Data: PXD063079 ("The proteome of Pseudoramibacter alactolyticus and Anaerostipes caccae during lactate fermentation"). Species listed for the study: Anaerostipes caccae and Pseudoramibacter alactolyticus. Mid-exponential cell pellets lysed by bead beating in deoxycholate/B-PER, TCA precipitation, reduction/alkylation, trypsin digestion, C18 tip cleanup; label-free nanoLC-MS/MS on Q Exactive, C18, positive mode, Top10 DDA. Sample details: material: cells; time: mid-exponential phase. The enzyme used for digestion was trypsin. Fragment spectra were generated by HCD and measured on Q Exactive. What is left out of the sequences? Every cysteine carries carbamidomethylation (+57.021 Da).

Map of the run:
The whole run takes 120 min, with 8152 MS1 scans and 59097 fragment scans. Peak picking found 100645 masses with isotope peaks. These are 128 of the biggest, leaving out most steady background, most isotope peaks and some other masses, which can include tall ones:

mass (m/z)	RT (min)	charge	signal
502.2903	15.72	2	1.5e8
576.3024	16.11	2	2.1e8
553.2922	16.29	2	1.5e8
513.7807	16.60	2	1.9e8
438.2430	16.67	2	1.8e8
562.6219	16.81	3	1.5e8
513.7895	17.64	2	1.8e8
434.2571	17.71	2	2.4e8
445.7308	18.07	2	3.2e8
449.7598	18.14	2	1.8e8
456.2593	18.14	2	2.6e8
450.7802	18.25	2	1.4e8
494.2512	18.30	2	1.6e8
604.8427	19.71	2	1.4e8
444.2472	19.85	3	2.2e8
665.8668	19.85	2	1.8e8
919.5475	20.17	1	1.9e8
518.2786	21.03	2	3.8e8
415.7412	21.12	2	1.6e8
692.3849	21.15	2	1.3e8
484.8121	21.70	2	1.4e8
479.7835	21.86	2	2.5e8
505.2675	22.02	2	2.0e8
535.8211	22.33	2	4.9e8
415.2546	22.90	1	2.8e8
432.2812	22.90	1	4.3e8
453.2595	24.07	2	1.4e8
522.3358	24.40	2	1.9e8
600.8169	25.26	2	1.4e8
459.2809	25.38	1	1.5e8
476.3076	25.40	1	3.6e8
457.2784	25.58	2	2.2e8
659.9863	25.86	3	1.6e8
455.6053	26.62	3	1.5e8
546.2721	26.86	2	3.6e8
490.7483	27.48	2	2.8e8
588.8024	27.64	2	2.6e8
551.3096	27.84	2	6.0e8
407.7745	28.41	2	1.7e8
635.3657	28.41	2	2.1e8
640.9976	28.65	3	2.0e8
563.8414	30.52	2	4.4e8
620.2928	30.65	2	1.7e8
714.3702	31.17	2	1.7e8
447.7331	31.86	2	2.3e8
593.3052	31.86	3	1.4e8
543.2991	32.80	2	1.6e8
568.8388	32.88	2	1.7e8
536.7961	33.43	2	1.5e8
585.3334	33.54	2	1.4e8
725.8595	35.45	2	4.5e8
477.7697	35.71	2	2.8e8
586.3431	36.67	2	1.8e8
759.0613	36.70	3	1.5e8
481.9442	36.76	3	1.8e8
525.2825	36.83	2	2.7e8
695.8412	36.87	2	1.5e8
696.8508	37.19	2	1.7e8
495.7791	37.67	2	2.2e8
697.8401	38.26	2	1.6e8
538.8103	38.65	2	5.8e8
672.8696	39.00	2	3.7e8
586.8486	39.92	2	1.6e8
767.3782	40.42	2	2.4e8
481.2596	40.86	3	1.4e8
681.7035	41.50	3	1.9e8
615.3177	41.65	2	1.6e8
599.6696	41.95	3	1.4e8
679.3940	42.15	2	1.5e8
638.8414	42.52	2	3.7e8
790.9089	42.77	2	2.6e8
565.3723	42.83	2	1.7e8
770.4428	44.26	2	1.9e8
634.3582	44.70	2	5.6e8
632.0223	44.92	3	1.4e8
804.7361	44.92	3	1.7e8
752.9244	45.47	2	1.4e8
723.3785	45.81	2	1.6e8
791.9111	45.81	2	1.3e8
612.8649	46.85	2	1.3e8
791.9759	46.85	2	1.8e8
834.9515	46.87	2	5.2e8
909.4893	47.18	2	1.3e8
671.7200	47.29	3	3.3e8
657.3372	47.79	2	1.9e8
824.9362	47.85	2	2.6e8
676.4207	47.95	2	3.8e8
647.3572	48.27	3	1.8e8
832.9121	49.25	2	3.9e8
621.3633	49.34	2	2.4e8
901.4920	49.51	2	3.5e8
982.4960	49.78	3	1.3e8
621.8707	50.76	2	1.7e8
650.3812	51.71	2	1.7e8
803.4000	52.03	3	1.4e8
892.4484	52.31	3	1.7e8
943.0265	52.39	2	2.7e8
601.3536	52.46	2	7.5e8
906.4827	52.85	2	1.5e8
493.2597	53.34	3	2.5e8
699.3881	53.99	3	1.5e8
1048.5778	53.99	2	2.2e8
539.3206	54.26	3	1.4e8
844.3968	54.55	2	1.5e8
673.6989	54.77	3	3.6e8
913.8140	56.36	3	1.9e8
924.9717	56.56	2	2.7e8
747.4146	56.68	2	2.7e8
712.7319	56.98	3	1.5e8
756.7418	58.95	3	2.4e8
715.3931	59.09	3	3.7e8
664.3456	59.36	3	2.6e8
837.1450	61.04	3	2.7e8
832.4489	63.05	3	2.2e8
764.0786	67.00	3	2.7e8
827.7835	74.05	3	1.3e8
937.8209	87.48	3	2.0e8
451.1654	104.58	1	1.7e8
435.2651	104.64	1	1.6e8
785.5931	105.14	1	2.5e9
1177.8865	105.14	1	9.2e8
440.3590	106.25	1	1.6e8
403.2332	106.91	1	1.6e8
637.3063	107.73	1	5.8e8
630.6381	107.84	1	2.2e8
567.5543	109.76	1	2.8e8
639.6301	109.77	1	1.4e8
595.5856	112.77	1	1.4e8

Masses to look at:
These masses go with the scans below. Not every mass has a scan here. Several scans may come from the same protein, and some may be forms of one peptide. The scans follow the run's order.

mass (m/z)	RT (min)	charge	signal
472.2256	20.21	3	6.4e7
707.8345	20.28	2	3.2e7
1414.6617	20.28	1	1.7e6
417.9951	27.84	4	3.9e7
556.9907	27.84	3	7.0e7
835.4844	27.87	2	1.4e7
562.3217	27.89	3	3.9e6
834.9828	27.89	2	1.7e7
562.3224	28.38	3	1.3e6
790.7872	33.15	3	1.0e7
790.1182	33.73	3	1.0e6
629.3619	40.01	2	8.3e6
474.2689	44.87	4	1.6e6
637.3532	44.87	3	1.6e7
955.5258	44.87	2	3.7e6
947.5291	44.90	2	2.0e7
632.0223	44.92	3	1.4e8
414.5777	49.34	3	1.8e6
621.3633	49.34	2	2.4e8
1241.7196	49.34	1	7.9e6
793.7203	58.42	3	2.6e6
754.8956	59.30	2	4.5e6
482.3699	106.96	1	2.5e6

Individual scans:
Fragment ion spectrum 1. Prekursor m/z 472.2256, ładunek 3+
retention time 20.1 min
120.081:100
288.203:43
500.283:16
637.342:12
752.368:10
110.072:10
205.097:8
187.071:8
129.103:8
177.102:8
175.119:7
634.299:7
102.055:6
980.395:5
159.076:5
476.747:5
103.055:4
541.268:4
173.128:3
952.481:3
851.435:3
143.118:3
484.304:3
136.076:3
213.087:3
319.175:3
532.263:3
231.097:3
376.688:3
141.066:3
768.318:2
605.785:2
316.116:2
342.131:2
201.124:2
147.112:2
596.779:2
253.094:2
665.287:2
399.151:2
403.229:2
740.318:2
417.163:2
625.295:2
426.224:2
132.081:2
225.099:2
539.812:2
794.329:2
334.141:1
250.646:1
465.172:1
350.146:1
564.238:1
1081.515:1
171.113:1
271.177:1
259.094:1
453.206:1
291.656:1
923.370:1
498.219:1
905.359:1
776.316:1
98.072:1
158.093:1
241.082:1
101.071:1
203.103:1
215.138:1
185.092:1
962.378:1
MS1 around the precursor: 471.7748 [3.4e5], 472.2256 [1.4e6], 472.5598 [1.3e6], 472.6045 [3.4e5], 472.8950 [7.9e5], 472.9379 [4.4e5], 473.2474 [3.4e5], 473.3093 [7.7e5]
Interpreted peaks:
175.119,y1
288.203,y2
403.229,y3
500.283,y4
250.646,y4++
637.342,y5
319.175,y5++
752.368,y6
376.688,y6++
851.435,y7
426.224,y7++
952.481,y8
476.747,y8++
541.268,y9++
605.785,y10++
634.299,y11++
205.097,b2
334.141,b3
158.093,y1-NH3
271.177,y2-NH3
532.263,y9-H2O++
596.779,y10-H2O++
625.295,y11-H2O++
177.102,a2
159.076,internal GE-CO
173.128,internal TV-CO
185.092,internal PD-CO
187.071,internal GE
201.124,internal TV
203.103,internal ET-CO
213.087,internal PD
225.099,internal DH-CO
231.097,internal ET
241.082,internal EE-H2O
253.094,internal DH
259.094,internal EE
316.116,internal GEE
350.146,internal DHP
417.163,internal GEET
453.206,internal TVDH
465.172,internal DHPD
102.055,Imm-E
110.072,Imm-H
120.081,Imm-F
Proposed peptide: FGEETVDHPDIR
Certainty: 99%

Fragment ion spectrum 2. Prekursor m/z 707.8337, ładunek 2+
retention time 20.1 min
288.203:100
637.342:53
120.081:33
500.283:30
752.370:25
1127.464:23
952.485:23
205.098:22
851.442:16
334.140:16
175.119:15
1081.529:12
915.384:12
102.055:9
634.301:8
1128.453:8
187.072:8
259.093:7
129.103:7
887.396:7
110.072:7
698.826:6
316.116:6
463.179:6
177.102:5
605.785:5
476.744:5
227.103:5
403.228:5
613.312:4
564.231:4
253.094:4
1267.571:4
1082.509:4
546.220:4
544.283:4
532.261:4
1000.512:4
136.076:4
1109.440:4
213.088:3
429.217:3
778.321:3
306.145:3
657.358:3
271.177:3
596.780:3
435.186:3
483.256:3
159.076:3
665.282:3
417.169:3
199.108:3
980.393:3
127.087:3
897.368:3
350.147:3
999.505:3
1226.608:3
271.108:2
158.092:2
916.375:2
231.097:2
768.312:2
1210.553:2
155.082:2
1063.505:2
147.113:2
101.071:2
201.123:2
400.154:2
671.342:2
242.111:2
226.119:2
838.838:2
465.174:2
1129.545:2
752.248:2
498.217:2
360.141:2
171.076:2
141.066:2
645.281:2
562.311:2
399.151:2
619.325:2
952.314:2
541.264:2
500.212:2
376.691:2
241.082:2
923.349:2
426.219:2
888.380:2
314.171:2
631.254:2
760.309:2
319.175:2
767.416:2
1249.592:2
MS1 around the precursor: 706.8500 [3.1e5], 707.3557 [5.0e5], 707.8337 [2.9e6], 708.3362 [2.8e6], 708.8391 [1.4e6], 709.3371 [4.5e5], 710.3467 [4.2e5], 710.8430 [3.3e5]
Same neutral mass as scan 1, at another charge and at about the same time. Recurring here: scan 1's y6++, y7, y7++, y8, y8++, y9++, y10++ and y11++.
Interpreted peaks:
175.119,y1
288.203,y2
403.228,y3
500.283,y4
637.342,y5
752.370,y6
376.691,y6++
851.442,y7
426.219,y7++
952.485,y8
476.744,y8++
1081.529,y9
541.264,y9++
605.785,y10++
634.301,y11++
205.098,b2
334.140,b3
463.179,b4
564.231,b5
778.321,b7
915.384,b8
1127.464,b10
158.092,y1-NH3
271.177,y2-NH3
483.256,y4-NH3
619.325,y5-H2O
1063.505,y9-H2O
532.261,y9-H2O++
596.780,y10-H2O++
1249.592,y11-H2O
546.220,b5-H2O
645.281,b6-H2O
760.309,b7-H2O
897.368,b8-H2O
1109.440,b10-H2O
177.102,a2
306.145,a3
435.186,a4
887.396,a8
698.826,parent-H2O++
159.076,internal GE-CO
187.072,internal GE
201.123,internal TV
213.088,internal PD
231.097,internal ET
241.082,internal EE-H2O
253.094,internal DH
259.093,internal EE
316.116,internal GEE
350.147,internal DHP
360.141,internal EET
465.174,internal DHPD
102.055,Imm-E
110.072,Imm-H
120.081,Imm-F
Proposed peptide: FGEETVDHPDIR
Certainty: 99%

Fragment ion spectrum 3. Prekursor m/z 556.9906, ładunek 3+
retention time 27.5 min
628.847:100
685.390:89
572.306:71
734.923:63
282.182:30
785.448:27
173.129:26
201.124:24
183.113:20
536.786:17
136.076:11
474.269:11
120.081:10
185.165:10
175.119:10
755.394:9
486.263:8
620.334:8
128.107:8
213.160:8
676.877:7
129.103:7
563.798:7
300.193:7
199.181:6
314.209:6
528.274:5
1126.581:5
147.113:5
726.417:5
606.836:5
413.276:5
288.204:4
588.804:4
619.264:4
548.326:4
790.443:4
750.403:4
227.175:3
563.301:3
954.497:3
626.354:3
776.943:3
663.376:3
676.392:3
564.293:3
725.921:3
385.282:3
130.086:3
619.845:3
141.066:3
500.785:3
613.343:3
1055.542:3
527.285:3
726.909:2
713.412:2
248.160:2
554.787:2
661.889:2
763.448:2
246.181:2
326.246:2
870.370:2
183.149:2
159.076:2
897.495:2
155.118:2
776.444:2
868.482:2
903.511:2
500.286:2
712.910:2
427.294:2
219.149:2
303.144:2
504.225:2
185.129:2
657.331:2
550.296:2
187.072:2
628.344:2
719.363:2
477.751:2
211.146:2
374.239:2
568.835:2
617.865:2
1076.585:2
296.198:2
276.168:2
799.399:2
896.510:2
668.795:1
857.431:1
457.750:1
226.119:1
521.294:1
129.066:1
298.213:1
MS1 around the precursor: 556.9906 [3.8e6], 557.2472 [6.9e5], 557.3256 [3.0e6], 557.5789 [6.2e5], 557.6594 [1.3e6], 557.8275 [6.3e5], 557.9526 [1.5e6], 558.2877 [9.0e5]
Interpreted peaks:
175.119,y1
276.168,y2
474.269,y4
457.750,y7++
486.263,y8++
536.786,y9++
572.306,y10++
628.847,y11++
685.390,y12++
734.923,y13++
785.448,y14++
201.124,b2
300.193,b3
413.276,b4
613.343,y5-NH3
750.403,y6-NH3
954.497,y8-NH3
477.751,y8-NH3++
1055.542,y9-NH3
528.274,y9-NH3++
1126.581,y10-NH3
563.301,y10-H2O++
563.798,y10-NH3++
619.845,y11-H2O++
620.334,y11-NH3++
676.877,y12-NH3++
725.921,y13-H2O++
726.417,y13-NH3++
776.444,y14-H2O++
183.113,b2-H2O
282.182,b3-H2O
173.129,a2
385.282,a4
141.066,internal TG-H2O
159.076,internal TG
185.129,internal IA
185.165,internal VL-CO
199.181,internal LI-CO
213.160,internal VL
227.175,internal LI
296.198,internal TVL-H2O
298.213,internal LIA
314.209,internal TVL
326.246,internal VLI
427.294,internal TVLI
120.081,Imm-F
776.943,y14-H2O++ isotope
Proposed peptide: VTVLIATGFHRPTTR
Certainty: 99%

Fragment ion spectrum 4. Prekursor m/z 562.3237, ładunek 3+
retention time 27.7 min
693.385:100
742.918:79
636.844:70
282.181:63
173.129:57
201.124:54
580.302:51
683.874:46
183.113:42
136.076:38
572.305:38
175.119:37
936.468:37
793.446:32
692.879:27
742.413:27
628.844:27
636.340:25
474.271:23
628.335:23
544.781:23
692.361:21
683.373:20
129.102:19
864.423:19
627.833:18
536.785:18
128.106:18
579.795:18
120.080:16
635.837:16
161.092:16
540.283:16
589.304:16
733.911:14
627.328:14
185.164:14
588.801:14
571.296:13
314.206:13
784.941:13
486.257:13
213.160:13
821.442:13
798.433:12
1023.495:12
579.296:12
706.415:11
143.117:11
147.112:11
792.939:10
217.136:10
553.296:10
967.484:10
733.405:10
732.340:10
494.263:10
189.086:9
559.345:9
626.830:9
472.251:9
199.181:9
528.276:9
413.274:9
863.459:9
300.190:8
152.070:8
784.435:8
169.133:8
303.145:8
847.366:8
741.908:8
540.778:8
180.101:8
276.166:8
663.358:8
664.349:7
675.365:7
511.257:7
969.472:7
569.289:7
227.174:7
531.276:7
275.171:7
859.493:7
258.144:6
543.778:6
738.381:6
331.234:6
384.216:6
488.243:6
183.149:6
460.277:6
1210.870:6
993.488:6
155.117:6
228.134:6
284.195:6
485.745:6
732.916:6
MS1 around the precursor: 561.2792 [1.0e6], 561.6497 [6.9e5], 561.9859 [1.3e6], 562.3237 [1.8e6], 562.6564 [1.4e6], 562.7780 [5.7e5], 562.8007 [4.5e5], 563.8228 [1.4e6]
Interpreted peaks:
175.119,y1
276.166,y2
474.271,y4
494.263,y8++
544.781,y9++
580.302,y10++
636.844,y11++
693.385,y12++
742.918,y13++
793.446,y14++
201.124,b2
300.190,b3
413.274,b4
485.745,y8-NH3++
571.296,y10-H2O++
627.833,y11-H2O++
628.335,y11-NH3++
733.911,y13-H2O++
784.435,y14-H2O++
784.941,y14-NH3++
183.113,b2-H2O
282.181,b3-H2O
173.129,a2
185.164,internal VL-CO
199.181,internal LI-CO
213.160,internal VL
227.174,internal LI
314.206,internal TVL
120.080,Imm-F
Proposed peptide: VTVLIATGFH(ox)RPTTR
Certainty: 25%
Other contenders: VTVLIATGFHRP(ox)TTR 5%
The fragments leave the site open.

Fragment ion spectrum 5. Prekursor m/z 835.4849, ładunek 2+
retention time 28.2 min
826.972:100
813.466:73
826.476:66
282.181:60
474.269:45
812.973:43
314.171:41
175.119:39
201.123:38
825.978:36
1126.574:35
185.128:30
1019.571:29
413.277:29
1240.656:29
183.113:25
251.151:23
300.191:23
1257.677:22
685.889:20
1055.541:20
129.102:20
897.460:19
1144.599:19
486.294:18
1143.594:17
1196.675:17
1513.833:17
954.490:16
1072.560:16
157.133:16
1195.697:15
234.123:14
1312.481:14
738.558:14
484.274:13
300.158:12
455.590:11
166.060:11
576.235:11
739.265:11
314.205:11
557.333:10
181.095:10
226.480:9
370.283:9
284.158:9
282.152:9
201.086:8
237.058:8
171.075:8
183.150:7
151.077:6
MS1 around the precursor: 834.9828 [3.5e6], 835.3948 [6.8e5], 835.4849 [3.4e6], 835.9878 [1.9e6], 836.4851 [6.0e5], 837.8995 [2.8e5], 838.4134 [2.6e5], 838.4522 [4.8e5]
Interpreted peaks:
175.119,y1
474.269,y4
1072.560,y9
1143.594,y10
201.123,b2
300.191,b3
413.277,b4
1195.697,b11
897.460,y7-NH3
954.490,y8-NH3
1055.541,y9-NH3
1126.574,y10-NH3
183.113,b2-H2O
282.181,b3-H2O
825.978,parent-H2O++
826.476,parent-NH3++
157.133,internal IA-CO
185.128,internal IA
314.205,internal TVL
826.972,parent-NH3++ isotope
1144.599,y10 isotope
Proposed peptide: VTVLIATGFHRPTTR picked at isotope +1
Certainty: 99%

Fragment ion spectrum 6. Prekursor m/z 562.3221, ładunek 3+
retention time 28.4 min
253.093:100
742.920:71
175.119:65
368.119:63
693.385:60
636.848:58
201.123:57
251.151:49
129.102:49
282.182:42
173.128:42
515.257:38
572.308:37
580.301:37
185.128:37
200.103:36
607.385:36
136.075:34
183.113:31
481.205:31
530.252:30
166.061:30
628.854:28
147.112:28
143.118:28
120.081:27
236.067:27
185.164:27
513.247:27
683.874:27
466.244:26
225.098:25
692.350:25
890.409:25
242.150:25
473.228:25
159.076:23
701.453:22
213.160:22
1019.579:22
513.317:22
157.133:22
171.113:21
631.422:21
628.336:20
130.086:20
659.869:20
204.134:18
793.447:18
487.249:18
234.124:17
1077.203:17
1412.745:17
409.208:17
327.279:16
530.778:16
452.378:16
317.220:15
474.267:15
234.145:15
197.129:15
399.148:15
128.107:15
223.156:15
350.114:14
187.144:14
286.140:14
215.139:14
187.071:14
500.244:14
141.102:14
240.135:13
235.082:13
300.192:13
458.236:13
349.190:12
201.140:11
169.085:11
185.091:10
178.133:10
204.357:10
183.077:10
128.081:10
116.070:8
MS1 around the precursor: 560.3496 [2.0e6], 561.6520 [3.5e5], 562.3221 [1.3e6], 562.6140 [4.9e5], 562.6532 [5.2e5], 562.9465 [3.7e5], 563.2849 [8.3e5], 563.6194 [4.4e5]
Against scan 3, the neutral mass is about 15.99 Da heavier. Recurring here: that scan's b2, b3, y1 and y4. Moved by the same mass, divided by the ion's charge: scan 3's y10++ to 580.301, y11++ to 636.848, y12++ to 693.385, y13++ to 742.920, y14++ to 793.447.
Interpreted peaks:
175.119,y1
474.267,y4
580.301,y10++
636.848,y11++
693.385,y12++
742.920,y13++
793.447,y14++
201.123,b2
300.192,b3
628.336,y11-NH3++
183.113,b2-H2O
282.182,b3-H2O
173.128,a2
120.081,Imm-F
Proposed peptide: VTVLIATGFH(ox)RPTTR
Certainty: 65%

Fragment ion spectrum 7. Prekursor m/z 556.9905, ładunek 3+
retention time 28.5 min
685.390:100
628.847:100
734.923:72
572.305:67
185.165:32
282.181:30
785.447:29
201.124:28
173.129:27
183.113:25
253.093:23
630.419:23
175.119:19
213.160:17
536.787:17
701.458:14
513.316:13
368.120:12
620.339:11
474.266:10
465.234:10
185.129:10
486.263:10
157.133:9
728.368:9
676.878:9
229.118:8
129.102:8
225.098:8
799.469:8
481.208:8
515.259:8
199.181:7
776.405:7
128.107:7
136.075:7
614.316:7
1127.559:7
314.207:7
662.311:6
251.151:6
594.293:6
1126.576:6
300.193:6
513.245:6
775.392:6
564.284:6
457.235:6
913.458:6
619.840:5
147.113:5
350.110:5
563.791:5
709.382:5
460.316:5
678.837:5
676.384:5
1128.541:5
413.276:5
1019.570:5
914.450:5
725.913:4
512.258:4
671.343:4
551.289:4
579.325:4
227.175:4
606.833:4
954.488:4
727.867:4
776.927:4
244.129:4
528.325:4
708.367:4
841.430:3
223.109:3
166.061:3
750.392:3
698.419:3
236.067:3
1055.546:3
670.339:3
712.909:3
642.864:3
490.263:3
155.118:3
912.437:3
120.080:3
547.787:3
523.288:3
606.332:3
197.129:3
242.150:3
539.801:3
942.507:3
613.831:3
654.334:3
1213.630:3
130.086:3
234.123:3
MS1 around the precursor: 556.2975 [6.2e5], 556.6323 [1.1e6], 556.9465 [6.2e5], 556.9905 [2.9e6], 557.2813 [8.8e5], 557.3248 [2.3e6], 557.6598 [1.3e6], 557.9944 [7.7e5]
The same precursor as scan 3. Recurring here: that scan's y4, y8++, y9++, y10++, y11++, y12++, y13++ and y14++.
Interpreted peaks:
175.119,y1
474.266,y4
486.263,y8++
536.787,y9++
572.305,y10++
628.847,y11++
685.390,y12++
734.923,y13++
785.447,y14++
201.124,b2
300.193,b3
413.276,b4
954.488,y8-NH3
1055.546,y9-NH3
1126.576,y10-NH3
563.791,y10-NH3++
619.840,y11-H2O++
620.339,y11-NH3++
676.384,y12-H2O++
676.878,y12-NH3++
725.913,y13-H2O++
776.927,y14-NH3++
183.113,b2-H2O
282.181,b3-H2O
173.129,a2
157.133,internal IA-CO
185.129,internal IA
185.165,internal VL-CO
199.181,internal LI-CO
213.160,internal VL
227.175,internal LI
314.207,internal TVL
120.080,Imm-F
Proposed peptide: VTVLIATGFHRPTTR
Certainty: 99%

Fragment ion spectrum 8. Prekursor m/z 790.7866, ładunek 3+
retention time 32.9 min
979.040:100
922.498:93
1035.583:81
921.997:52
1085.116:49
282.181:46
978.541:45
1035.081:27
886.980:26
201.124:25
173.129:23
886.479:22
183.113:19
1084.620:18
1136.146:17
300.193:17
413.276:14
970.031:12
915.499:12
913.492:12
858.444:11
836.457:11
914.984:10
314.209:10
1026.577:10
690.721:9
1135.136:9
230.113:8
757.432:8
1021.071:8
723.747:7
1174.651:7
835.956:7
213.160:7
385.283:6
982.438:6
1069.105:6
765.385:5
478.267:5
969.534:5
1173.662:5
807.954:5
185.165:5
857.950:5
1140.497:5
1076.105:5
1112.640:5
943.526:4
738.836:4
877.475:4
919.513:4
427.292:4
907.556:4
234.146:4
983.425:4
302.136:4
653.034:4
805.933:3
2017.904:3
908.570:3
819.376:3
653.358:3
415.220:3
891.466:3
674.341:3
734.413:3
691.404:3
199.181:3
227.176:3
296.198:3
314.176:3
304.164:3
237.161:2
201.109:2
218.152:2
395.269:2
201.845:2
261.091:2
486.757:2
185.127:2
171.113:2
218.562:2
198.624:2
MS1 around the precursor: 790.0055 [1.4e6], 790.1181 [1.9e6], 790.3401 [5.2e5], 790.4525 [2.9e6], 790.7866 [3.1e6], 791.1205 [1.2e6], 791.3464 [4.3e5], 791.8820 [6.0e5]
Interpreted peaks:
234.146,y2
835.956,y14++
886.479,y15++
921.997,y16++
978.541,y17++
1035.081,y18++
1084.620,y19++
1135.136,y20++
201.124,b2
300.193,b3
413.276,b4
877.475,y15-H2O++
913.492,y16-NH3++
969.534,y17-H2O++
970.031,y17-NH3++
1026.577,y18-NH3++
1076.105,y19-NH3++
183.113,b2-H2O
282.181,b3-H2O
395.269,b4-H2O
173.129,a2
385.283,a4
230.113,internal ATG
296.198,internal TVL-H2O
314.209,internal TVL
427.292,internal TVLI
836.457,y14++ isotope
886.980,y15++ isotope
922.498,y16++ isotope
979.040,y17++ isotope
1035.583,y18++ isotope
1085.116,y19++ isotope
Proposed peptide: VTVLIATGFHRPTTREELISK picked at isotope +2
Certainty: 90%

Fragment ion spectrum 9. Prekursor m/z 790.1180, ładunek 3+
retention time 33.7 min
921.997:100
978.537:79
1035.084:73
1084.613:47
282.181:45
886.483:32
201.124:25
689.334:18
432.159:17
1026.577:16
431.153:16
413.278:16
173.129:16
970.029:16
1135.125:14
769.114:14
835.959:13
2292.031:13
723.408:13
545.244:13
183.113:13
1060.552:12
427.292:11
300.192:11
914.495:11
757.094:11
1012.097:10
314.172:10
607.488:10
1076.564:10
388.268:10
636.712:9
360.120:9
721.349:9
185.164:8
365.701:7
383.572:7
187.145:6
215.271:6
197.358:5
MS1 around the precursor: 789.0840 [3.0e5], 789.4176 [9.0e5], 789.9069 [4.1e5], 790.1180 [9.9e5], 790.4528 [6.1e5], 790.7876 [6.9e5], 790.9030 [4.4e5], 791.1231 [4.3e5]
Against scan 3, this peptide measures about 699.38 Da heavier. Recurring here: that scan's b2, b3 and b4. Shifted by that mass, divided by the ion's charge: scan 3's y8++ to 835.959 (y14++ here), y9++ to 886.483 (y15++ here), y10++ to 921.997 (y16++ here), y11++ to 978.537 (y17++ here), y12++ to 1035.084 (y18++ here).
Interpreted peaks:
835.959,y14++
886.483,y15++
921.997,y16++
978.537,y17++
1035.084,y18++
1084.613,y19++
723.408,y19+++
1135.125,y20++
757.094,y20+++
201.124,b2
300.192,b3
413.278,b4
970.029,y17-NH3++
1026.577,y18-NH3++
183.113,b2-H2O
282.181,b3-H2O
173.129,a2
427.292,internal TVLI
Proposed peptide: VTVLIATGFHRPTTREELISK
Certainty: 90%

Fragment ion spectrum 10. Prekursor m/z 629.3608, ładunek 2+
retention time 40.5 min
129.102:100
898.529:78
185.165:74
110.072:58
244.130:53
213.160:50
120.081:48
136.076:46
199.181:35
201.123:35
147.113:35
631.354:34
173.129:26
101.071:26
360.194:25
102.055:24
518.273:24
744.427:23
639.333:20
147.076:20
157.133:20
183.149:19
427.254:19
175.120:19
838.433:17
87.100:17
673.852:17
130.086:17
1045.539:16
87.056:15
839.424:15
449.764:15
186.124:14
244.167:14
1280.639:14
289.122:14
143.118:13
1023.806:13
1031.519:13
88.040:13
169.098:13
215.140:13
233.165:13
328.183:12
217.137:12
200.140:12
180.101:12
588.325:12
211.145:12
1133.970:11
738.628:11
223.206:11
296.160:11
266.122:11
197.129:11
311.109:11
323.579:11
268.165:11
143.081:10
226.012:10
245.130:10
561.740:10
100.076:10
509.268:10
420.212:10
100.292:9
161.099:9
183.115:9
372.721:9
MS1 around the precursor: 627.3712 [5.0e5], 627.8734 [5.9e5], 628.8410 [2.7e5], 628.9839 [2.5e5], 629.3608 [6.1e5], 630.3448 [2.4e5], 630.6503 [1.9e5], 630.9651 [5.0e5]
Interpreted peaks:
147.113,y1
518.273,y4
631.354,y5
898.529,y8
449.764,y8++
213.160,b2
360.194,b3
129.102,y1-H2O
130.086,y1-NH3
185.165,a2
268.165,internal PAV
639.333,internal PAVLEE
102.055,Imm-E
Proposed peptide: VIM(ox)PAVLEEIK
Certainty: 99%

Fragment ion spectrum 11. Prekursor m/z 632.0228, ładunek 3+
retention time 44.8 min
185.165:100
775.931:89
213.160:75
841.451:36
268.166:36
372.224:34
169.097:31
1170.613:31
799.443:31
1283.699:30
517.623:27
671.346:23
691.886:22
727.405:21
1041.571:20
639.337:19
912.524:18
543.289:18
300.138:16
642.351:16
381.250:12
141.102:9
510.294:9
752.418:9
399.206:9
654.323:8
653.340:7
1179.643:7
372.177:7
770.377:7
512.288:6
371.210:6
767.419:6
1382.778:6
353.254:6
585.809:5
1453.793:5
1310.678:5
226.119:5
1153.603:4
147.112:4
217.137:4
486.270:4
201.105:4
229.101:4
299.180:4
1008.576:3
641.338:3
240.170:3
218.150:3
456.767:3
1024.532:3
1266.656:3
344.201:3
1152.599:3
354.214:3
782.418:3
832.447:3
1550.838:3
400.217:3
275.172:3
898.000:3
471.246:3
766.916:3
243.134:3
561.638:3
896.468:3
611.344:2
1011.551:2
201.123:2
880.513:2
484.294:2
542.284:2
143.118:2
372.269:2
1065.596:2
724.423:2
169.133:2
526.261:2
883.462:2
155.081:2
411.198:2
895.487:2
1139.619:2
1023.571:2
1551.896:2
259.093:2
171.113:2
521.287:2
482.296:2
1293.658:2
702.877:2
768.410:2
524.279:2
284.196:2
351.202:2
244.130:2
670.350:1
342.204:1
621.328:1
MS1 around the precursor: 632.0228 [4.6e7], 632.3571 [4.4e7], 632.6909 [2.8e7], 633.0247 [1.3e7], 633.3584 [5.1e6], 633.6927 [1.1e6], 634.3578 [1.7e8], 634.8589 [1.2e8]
Interpreted peaks:
147.112,y1
218.150,y2
275.172,y3
372.224,y4
486.270,y5
543.289,y6
671.346,y7
799.443,y8
912.524,y9
456.767,y9++
1041.571,y10
521.287,y10++
1170.613,y11
585.809,y11++
1283.699,y12
642.351,y12++
1382.778,y13
691.886,y13++
1453.793,y14
727.405,y14++
775.931,y15++
517.623,y15+++
841.451,y16++
898.000,y17++
213.160,b2
344.201,b3
512.288,b5
201.123,y2-NH3
354.214,y4-H2O
526.261,y6-NH3
654.323,y7-NH3
782.418,y8-NH3
1024.532,y10-NH3
1152.599,y11-H2O
767.419,y15-NH3++
832.447,y16-H2O++
185.165,a2
484.294,a5
141.102,internal PA-CO
143.118,internal AV-CO
155.081,internal PG
169.097,internal PA
171.113,internal AV
201.105,internal MP-CO
226.119,internal PGA
229.101,internal MP
243.134,internal LE
259.093,internal EE
268.166,internal PAV
284.196,internal AVL
300.138,internal MPA
342.204,internal VLE
372.177,internal LEE
381.250,internal PAVL
399.206,internal MPAV
471.246,internal VLEE
510.294,internal PAVLE
639.337,internal PAVLEE
Proposed peptide: VIMPAVLEEIKQGNPGAK
Certainty: 99%

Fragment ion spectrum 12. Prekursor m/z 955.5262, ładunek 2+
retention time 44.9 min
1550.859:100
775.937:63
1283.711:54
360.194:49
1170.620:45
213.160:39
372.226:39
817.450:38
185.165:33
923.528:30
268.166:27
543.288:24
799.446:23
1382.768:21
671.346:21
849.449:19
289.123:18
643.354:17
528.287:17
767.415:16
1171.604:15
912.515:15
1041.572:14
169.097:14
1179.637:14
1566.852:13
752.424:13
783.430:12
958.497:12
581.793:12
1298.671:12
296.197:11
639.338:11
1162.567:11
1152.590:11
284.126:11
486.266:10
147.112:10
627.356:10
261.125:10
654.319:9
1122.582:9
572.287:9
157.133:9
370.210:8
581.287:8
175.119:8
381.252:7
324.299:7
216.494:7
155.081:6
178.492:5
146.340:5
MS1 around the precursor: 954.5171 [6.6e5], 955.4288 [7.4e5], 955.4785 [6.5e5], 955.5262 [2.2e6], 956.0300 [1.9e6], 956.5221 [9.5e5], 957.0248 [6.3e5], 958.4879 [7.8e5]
Relative to scan 11, this peptide measures about 15.99 Da heavier. The peaks in common include scan 11's y7, y8, y9, y10, y11, y12, y13 and y15++. Shifted by that mass, divided by the ion's charge: scan 11's b3 to 360.194, b5 to 528.287, y16++ to 849.449.
Interpreted peaks:
147.112,y1
372.226,y4
486.266,y5
543.288,y6
671.346,y7
799.446,y8
912.515,y9
1041.572,y10
1170.620,y11
1283.711,y12
1382.768,y13
1550.859,y15
775.937,y15++
849.449,y16++
213.160,b2
360.194,b3
528.287,b5
627.356,b6
654.319,y7-NH3
1152.590,y11-H2O
767.415,y15-NH3++
817.450,y16-CH4SO++
296.197,b3-CH4SO
185.165,a2
923.528,parent-CH4SO++
155.081,internal PG
169.097,internal PA
268.166,internal PAV
381.252,internal PAVL
639.338,internal PAVLEE
Proposed peptide: VIM(ox)PAVLEEIKQGNPGAK
Certainty: 99%

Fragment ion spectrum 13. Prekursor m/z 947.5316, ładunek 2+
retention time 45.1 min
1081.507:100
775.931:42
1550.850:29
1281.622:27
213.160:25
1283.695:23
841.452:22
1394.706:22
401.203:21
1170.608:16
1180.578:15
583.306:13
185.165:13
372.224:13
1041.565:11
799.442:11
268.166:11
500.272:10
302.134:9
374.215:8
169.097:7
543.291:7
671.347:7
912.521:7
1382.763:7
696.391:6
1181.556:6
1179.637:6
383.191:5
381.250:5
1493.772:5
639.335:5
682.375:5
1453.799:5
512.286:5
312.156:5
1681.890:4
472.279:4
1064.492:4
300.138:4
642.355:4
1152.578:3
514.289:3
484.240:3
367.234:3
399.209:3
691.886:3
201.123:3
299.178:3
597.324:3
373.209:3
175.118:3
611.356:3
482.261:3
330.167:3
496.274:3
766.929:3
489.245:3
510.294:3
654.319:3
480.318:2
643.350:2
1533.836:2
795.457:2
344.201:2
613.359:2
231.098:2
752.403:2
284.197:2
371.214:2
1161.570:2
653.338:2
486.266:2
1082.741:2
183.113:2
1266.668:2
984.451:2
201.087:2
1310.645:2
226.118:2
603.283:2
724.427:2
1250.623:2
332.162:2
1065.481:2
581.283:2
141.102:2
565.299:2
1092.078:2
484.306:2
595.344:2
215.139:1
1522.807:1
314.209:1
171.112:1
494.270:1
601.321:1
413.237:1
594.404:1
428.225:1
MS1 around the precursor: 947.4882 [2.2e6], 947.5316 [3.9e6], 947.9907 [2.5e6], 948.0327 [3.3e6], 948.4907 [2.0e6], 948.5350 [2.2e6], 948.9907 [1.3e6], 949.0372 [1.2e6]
The same neutral mass as scan 11, in a different charge state and at about the same time. Recurring here: scan 11's y11, y12, y12++, y13, y13++, y14, y15++ and y16++.
Interpreted peaks:
372.224,y4
486.266,y5
543.291,y6
671.347,y7
799.442,y8
912.521,y9
1041.565,y10
1170.608,y11
1283.695,y12
642.355,y12++
1382.763,y13
691.886,y13++
1453.799,y14
1550.850,y15
775.931,y15++
1681.890,y16
841.452,y16++
213.160,b2
344.201,b3
512.286,b5
611.356,b6
201.123,y2-NH3
654.319,y7-NH3
1266.668,y12-NH3
1533.836,y15-NH3
766.929,y15-H2O++
696.391,b13-NH3++
185.165,a2
141.102,internal PA-CO
169.097,internal PA
171.112,internal AV
226.118,internal PGA
268.166,internal PAV
284.197,internal AVL
300.138,internal MPA
381.250,internal PAVL
399.209,internal MPAV
413.237,internal AVLE
428.225,internal KQGN
500.272,internal EEIK
510.294,internal PAVLE
639.335,internal PAVLEE
Proposed peptide: VIMPAVLEEIKQGNPGAK
Certainty: 99%

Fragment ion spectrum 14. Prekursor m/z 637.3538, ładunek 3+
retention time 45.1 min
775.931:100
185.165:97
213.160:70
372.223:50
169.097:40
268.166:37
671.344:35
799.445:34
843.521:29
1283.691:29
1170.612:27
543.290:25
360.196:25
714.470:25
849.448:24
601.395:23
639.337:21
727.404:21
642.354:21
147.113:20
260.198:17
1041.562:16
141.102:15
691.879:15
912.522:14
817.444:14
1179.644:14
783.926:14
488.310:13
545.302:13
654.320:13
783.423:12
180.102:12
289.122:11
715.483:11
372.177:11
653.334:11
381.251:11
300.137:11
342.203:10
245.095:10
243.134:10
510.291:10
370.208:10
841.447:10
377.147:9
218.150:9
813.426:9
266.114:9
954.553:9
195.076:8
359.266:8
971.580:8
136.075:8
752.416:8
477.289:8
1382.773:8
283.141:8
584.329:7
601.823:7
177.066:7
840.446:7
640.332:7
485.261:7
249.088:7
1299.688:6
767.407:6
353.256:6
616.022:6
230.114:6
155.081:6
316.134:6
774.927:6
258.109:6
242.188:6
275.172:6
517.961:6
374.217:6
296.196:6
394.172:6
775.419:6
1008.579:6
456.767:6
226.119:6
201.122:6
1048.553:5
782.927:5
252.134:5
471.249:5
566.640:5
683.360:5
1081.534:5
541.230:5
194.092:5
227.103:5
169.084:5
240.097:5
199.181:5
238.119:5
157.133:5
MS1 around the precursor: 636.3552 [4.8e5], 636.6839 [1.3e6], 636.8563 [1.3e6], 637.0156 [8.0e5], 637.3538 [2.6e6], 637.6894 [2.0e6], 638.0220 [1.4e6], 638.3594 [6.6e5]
The same neutral mass as scan 12, at another charge and at about the same time. Recurring here: that scan's y8, y9, y10, y11, y12, y13, y15++ and y16++.
Interpreted peaks:
147.113,y1
218.150,y2
275.172,y3
372.223,y4
543.290,y6
671.344,y7
799.445,y8
912.522,y9
456.767,y9++
1041.562,y10
1170.612,y11
1283.691,y12
642.354,y12++
1382.773,y13
691.879,y13++
727.404,y14++
775.931,y15++
849.448,y16++
213.160,b2
360.196,b3
201.122,y2-NH3
654.320,y7-NH3
817.444,y16-CH4SO++
840.446,y16-H2O++
296.196,b3-CH4SO
185.165,a2
616.022,parent-CH4SO+++
141.102,internal PA-CO
155.081,internal PG
169.097,internal PA
226.119,internal PGA
242.188,internal IK
243.134,internal LE
245.095,internal M(ox)P
268.166,internal PAV
316.134,internal M(ox)PA
342.203,internal VLE
372.177,internal LEE
381.251,internal PAVL
485.261,internal LEEI
510.291,internal PAVLE
639.337,internal PAVLEE
Proposed peptide: VIM(ox)PAVLEEIKQGNPGAK
Certainty: 99%

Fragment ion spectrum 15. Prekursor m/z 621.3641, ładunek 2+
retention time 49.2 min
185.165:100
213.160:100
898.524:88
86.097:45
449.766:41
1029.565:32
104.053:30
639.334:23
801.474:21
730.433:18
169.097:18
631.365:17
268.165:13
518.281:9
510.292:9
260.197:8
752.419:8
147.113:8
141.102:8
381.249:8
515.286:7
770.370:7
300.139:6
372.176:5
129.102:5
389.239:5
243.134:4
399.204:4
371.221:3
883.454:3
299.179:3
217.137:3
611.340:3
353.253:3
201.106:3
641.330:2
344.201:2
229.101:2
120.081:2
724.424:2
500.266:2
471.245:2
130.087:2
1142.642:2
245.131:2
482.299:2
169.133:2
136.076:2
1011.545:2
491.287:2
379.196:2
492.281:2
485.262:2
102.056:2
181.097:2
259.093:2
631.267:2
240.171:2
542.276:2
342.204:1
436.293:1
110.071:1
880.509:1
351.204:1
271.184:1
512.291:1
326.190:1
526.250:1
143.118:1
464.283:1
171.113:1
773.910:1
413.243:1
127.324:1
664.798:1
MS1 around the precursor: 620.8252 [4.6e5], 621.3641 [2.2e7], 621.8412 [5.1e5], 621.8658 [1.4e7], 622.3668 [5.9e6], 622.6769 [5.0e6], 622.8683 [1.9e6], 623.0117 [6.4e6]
Relative to scan 10, this peptide measures about 15.99 Da lighter. Shared peaks include scan 10's b2, y1, y4, y5, y8 and y8++. Moved by the same mass: that scan's b3 to 344.201.
Interpreted peaks:
147.113,y1
260.197,y2
389.239,y3
518.281,y4
631.365,y5
730.433,y6
801.474,y7
898.524,y8
449.766,y8++
1029.565,y9
515.286,y9++
1142.642,y10
213.160,b2
344.201,b3
512.291,b5
129.102,y1-H2O
130.087,y1-NH3
880.509,y8-H2O
326.190,b3-H2O
185.165,a2
141.102,internal PA-CO
143.118,internal AV-CO
169.097,internal PA
171.113,internal AV
201.106,internal MP-CO
217.137,internal IM-CO
229.101,internal MP
243.134,internal LE
245.131,internal IM
259.093,internal EE
268.165,internal PAV
300.139,internal MPA
342.204,internal VLE
372.176,internal LEE
381.249,internal PAVL
399.204,internal MPAV
471.245,internal VLEE
485.262,internal LEEI
510.292,internal PAVLE
639.334,internal PAVLEE
86.097,Imm-L/I
102.056,Imm-E
104.053,Imm-M
Proposed peptide: VIMPAVLEEIK
Certainty: 99%

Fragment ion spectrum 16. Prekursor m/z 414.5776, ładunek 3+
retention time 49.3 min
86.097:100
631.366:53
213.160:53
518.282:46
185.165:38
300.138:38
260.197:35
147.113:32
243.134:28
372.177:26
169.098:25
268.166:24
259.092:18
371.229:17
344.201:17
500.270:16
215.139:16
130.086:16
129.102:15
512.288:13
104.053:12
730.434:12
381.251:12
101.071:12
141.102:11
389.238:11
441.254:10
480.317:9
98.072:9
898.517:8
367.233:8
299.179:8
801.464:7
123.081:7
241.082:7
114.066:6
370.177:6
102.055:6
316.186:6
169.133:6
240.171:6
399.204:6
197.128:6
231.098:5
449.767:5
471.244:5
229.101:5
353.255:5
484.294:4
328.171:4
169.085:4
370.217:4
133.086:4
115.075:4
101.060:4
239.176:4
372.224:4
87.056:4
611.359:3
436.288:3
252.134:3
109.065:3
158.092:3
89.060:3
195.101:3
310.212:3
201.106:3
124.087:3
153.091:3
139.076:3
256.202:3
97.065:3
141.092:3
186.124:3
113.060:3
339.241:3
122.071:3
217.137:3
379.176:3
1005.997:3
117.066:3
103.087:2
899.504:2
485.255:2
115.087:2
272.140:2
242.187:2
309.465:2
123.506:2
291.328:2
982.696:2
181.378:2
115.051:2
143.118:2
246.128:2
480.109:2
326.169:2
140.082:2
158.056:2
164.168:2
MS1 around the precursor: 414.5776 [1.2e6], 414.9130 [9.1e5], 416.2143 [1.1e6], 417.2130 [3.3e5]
The same neutral mass as scan 15, in a different charge state and at about the same time. Shared peaks include scan 15's y2, y3, y4, y5, y6, y7, y8 and y8++.
Interpreted peaks:
147.113,y1
260.197,y2
389.238,y3
518.282,y4
631.366,y5
316.186,y5++
730.434,y6
801.464,y7
898.517,y8
449.767,y8++
213.160,b2
344.201,b3
441.254,b4
512.288,b5
611.359,b6
129.102,y1-H2O
130.086,y1-NH3
242.187,y2-H2O
371.229,y3-H2O
500.270,y4-H2O
185.165,a2
484.294,a5
141.102,internal PA-CO
169.098,internal PA
201.106,internal MP-CO
215.139,internal LE-CO
229.101,internal MP
231.098,internal EE-CO
241.082,internal EE-H2O
243.134,internal LE
259.092,internal EE
268.166,internal PAV
300.138,internal MPA
372.177,internal LEE
381.251,internal PAVL
399.204,internal MPAV
471.244,internal VLEE
86.097,Imm-L/I
102.055,Imm-E
104.053,Imm-M
Proposed peptide: VIMPAVLEEIK
Certainty: 99%

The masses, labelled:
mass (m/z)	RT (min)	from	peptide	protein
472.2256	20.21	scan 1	FGEETVDHPDIR	Uncharacterized protein (B0MCQ2)
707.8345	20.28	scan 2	FGEETVDHPDIR	Uncharacterized protein (B0MCQ2)
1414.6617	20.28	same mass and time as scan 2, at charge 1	FGEETVDHPDIR	Uncharacterized protein (B0MCQ2)
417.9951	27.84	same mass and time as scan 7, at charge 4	VTVLIATGFHRPTTR	Uncharacterized protein (B0MCQ2)
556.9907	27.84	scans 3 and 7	VTVLIATGFHRPTTR	Uncharacterized protein (B0MCQ2)
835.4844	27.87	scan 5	VTVLIATGFHRPTTR picked at isotope +1	Uncharacterized protein (B0MCQ2)
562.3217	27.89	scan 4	VTVLIATGFH(ox)RPTTR (only a guess)	Uncharacterized protein (B0MCQ2), if the peptide is right
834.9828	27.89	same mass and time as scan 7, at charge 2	VTVLIATGFHRPTTR	Uncharacterized protein (B0MCQ2)
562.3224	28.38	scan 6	VTVLIATGFH(ox)RPTTR (uncertain)	Uncharacterized protein (B0MCQ2), if the peptide is right
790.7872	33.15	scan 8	VTVLIATGFHRPTTREELISK picked at isotope +2	Uncharacterized protein (B0MCQ2)
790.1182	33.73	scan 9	VTVLIATGFHRPTTREELISK	Uncharacterized protein (B0MCQ2)
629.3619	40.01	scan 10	VIM(ox)PAVLEEIK	Uncharacterized protein (B0MCQ2)
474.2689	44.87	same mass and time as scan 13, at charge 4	VIMPAVLEEIKQGNPGAK	Uncharacterized protein (B0MCQ2)
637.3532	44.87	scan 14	VIM(ox)PAVLEEIKQGNPGAK	Uncharacterized protein (B0MCQ2)
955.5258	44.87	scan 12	VIM(ox)PAVLEEIKQGNPGAK	Uncharacterized protein (B0MCQ2)
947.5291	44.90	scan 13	VIMPAVLEEIKQGNPGAK	Uncharacterized protein (B0MCQ2)
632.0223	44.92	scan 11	VIMPAVLEEIKQGNPGAK	Uncharacterized protein (B0MCQ2)
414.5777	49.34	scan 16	VIMPAVLEEIK	Uncharacterized protein (B0MCQ2)
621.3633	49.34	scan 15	VIMPAVLEEIK	Uncharacterized protein (B0MCQ2)
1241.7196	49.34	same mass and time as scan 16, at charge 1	VIMPAVLEEIK	Uncharacterized protein (B0MCQ2)
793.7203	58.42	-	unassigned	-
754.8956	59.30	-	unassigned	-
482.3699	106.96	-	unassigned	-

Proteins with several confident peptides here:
- Scans 1, 2, 3, 5, 7, 8, 9, 10, 11, 12, 13, 14, 15 and 16: 5 peptides of Uncharacterized protein (ANACAC_01344, B0MCQ2, Anaerostipes caccae). These scans cover residues 81-131 of its 429 residues. Scans 4 and 6 may belong here too.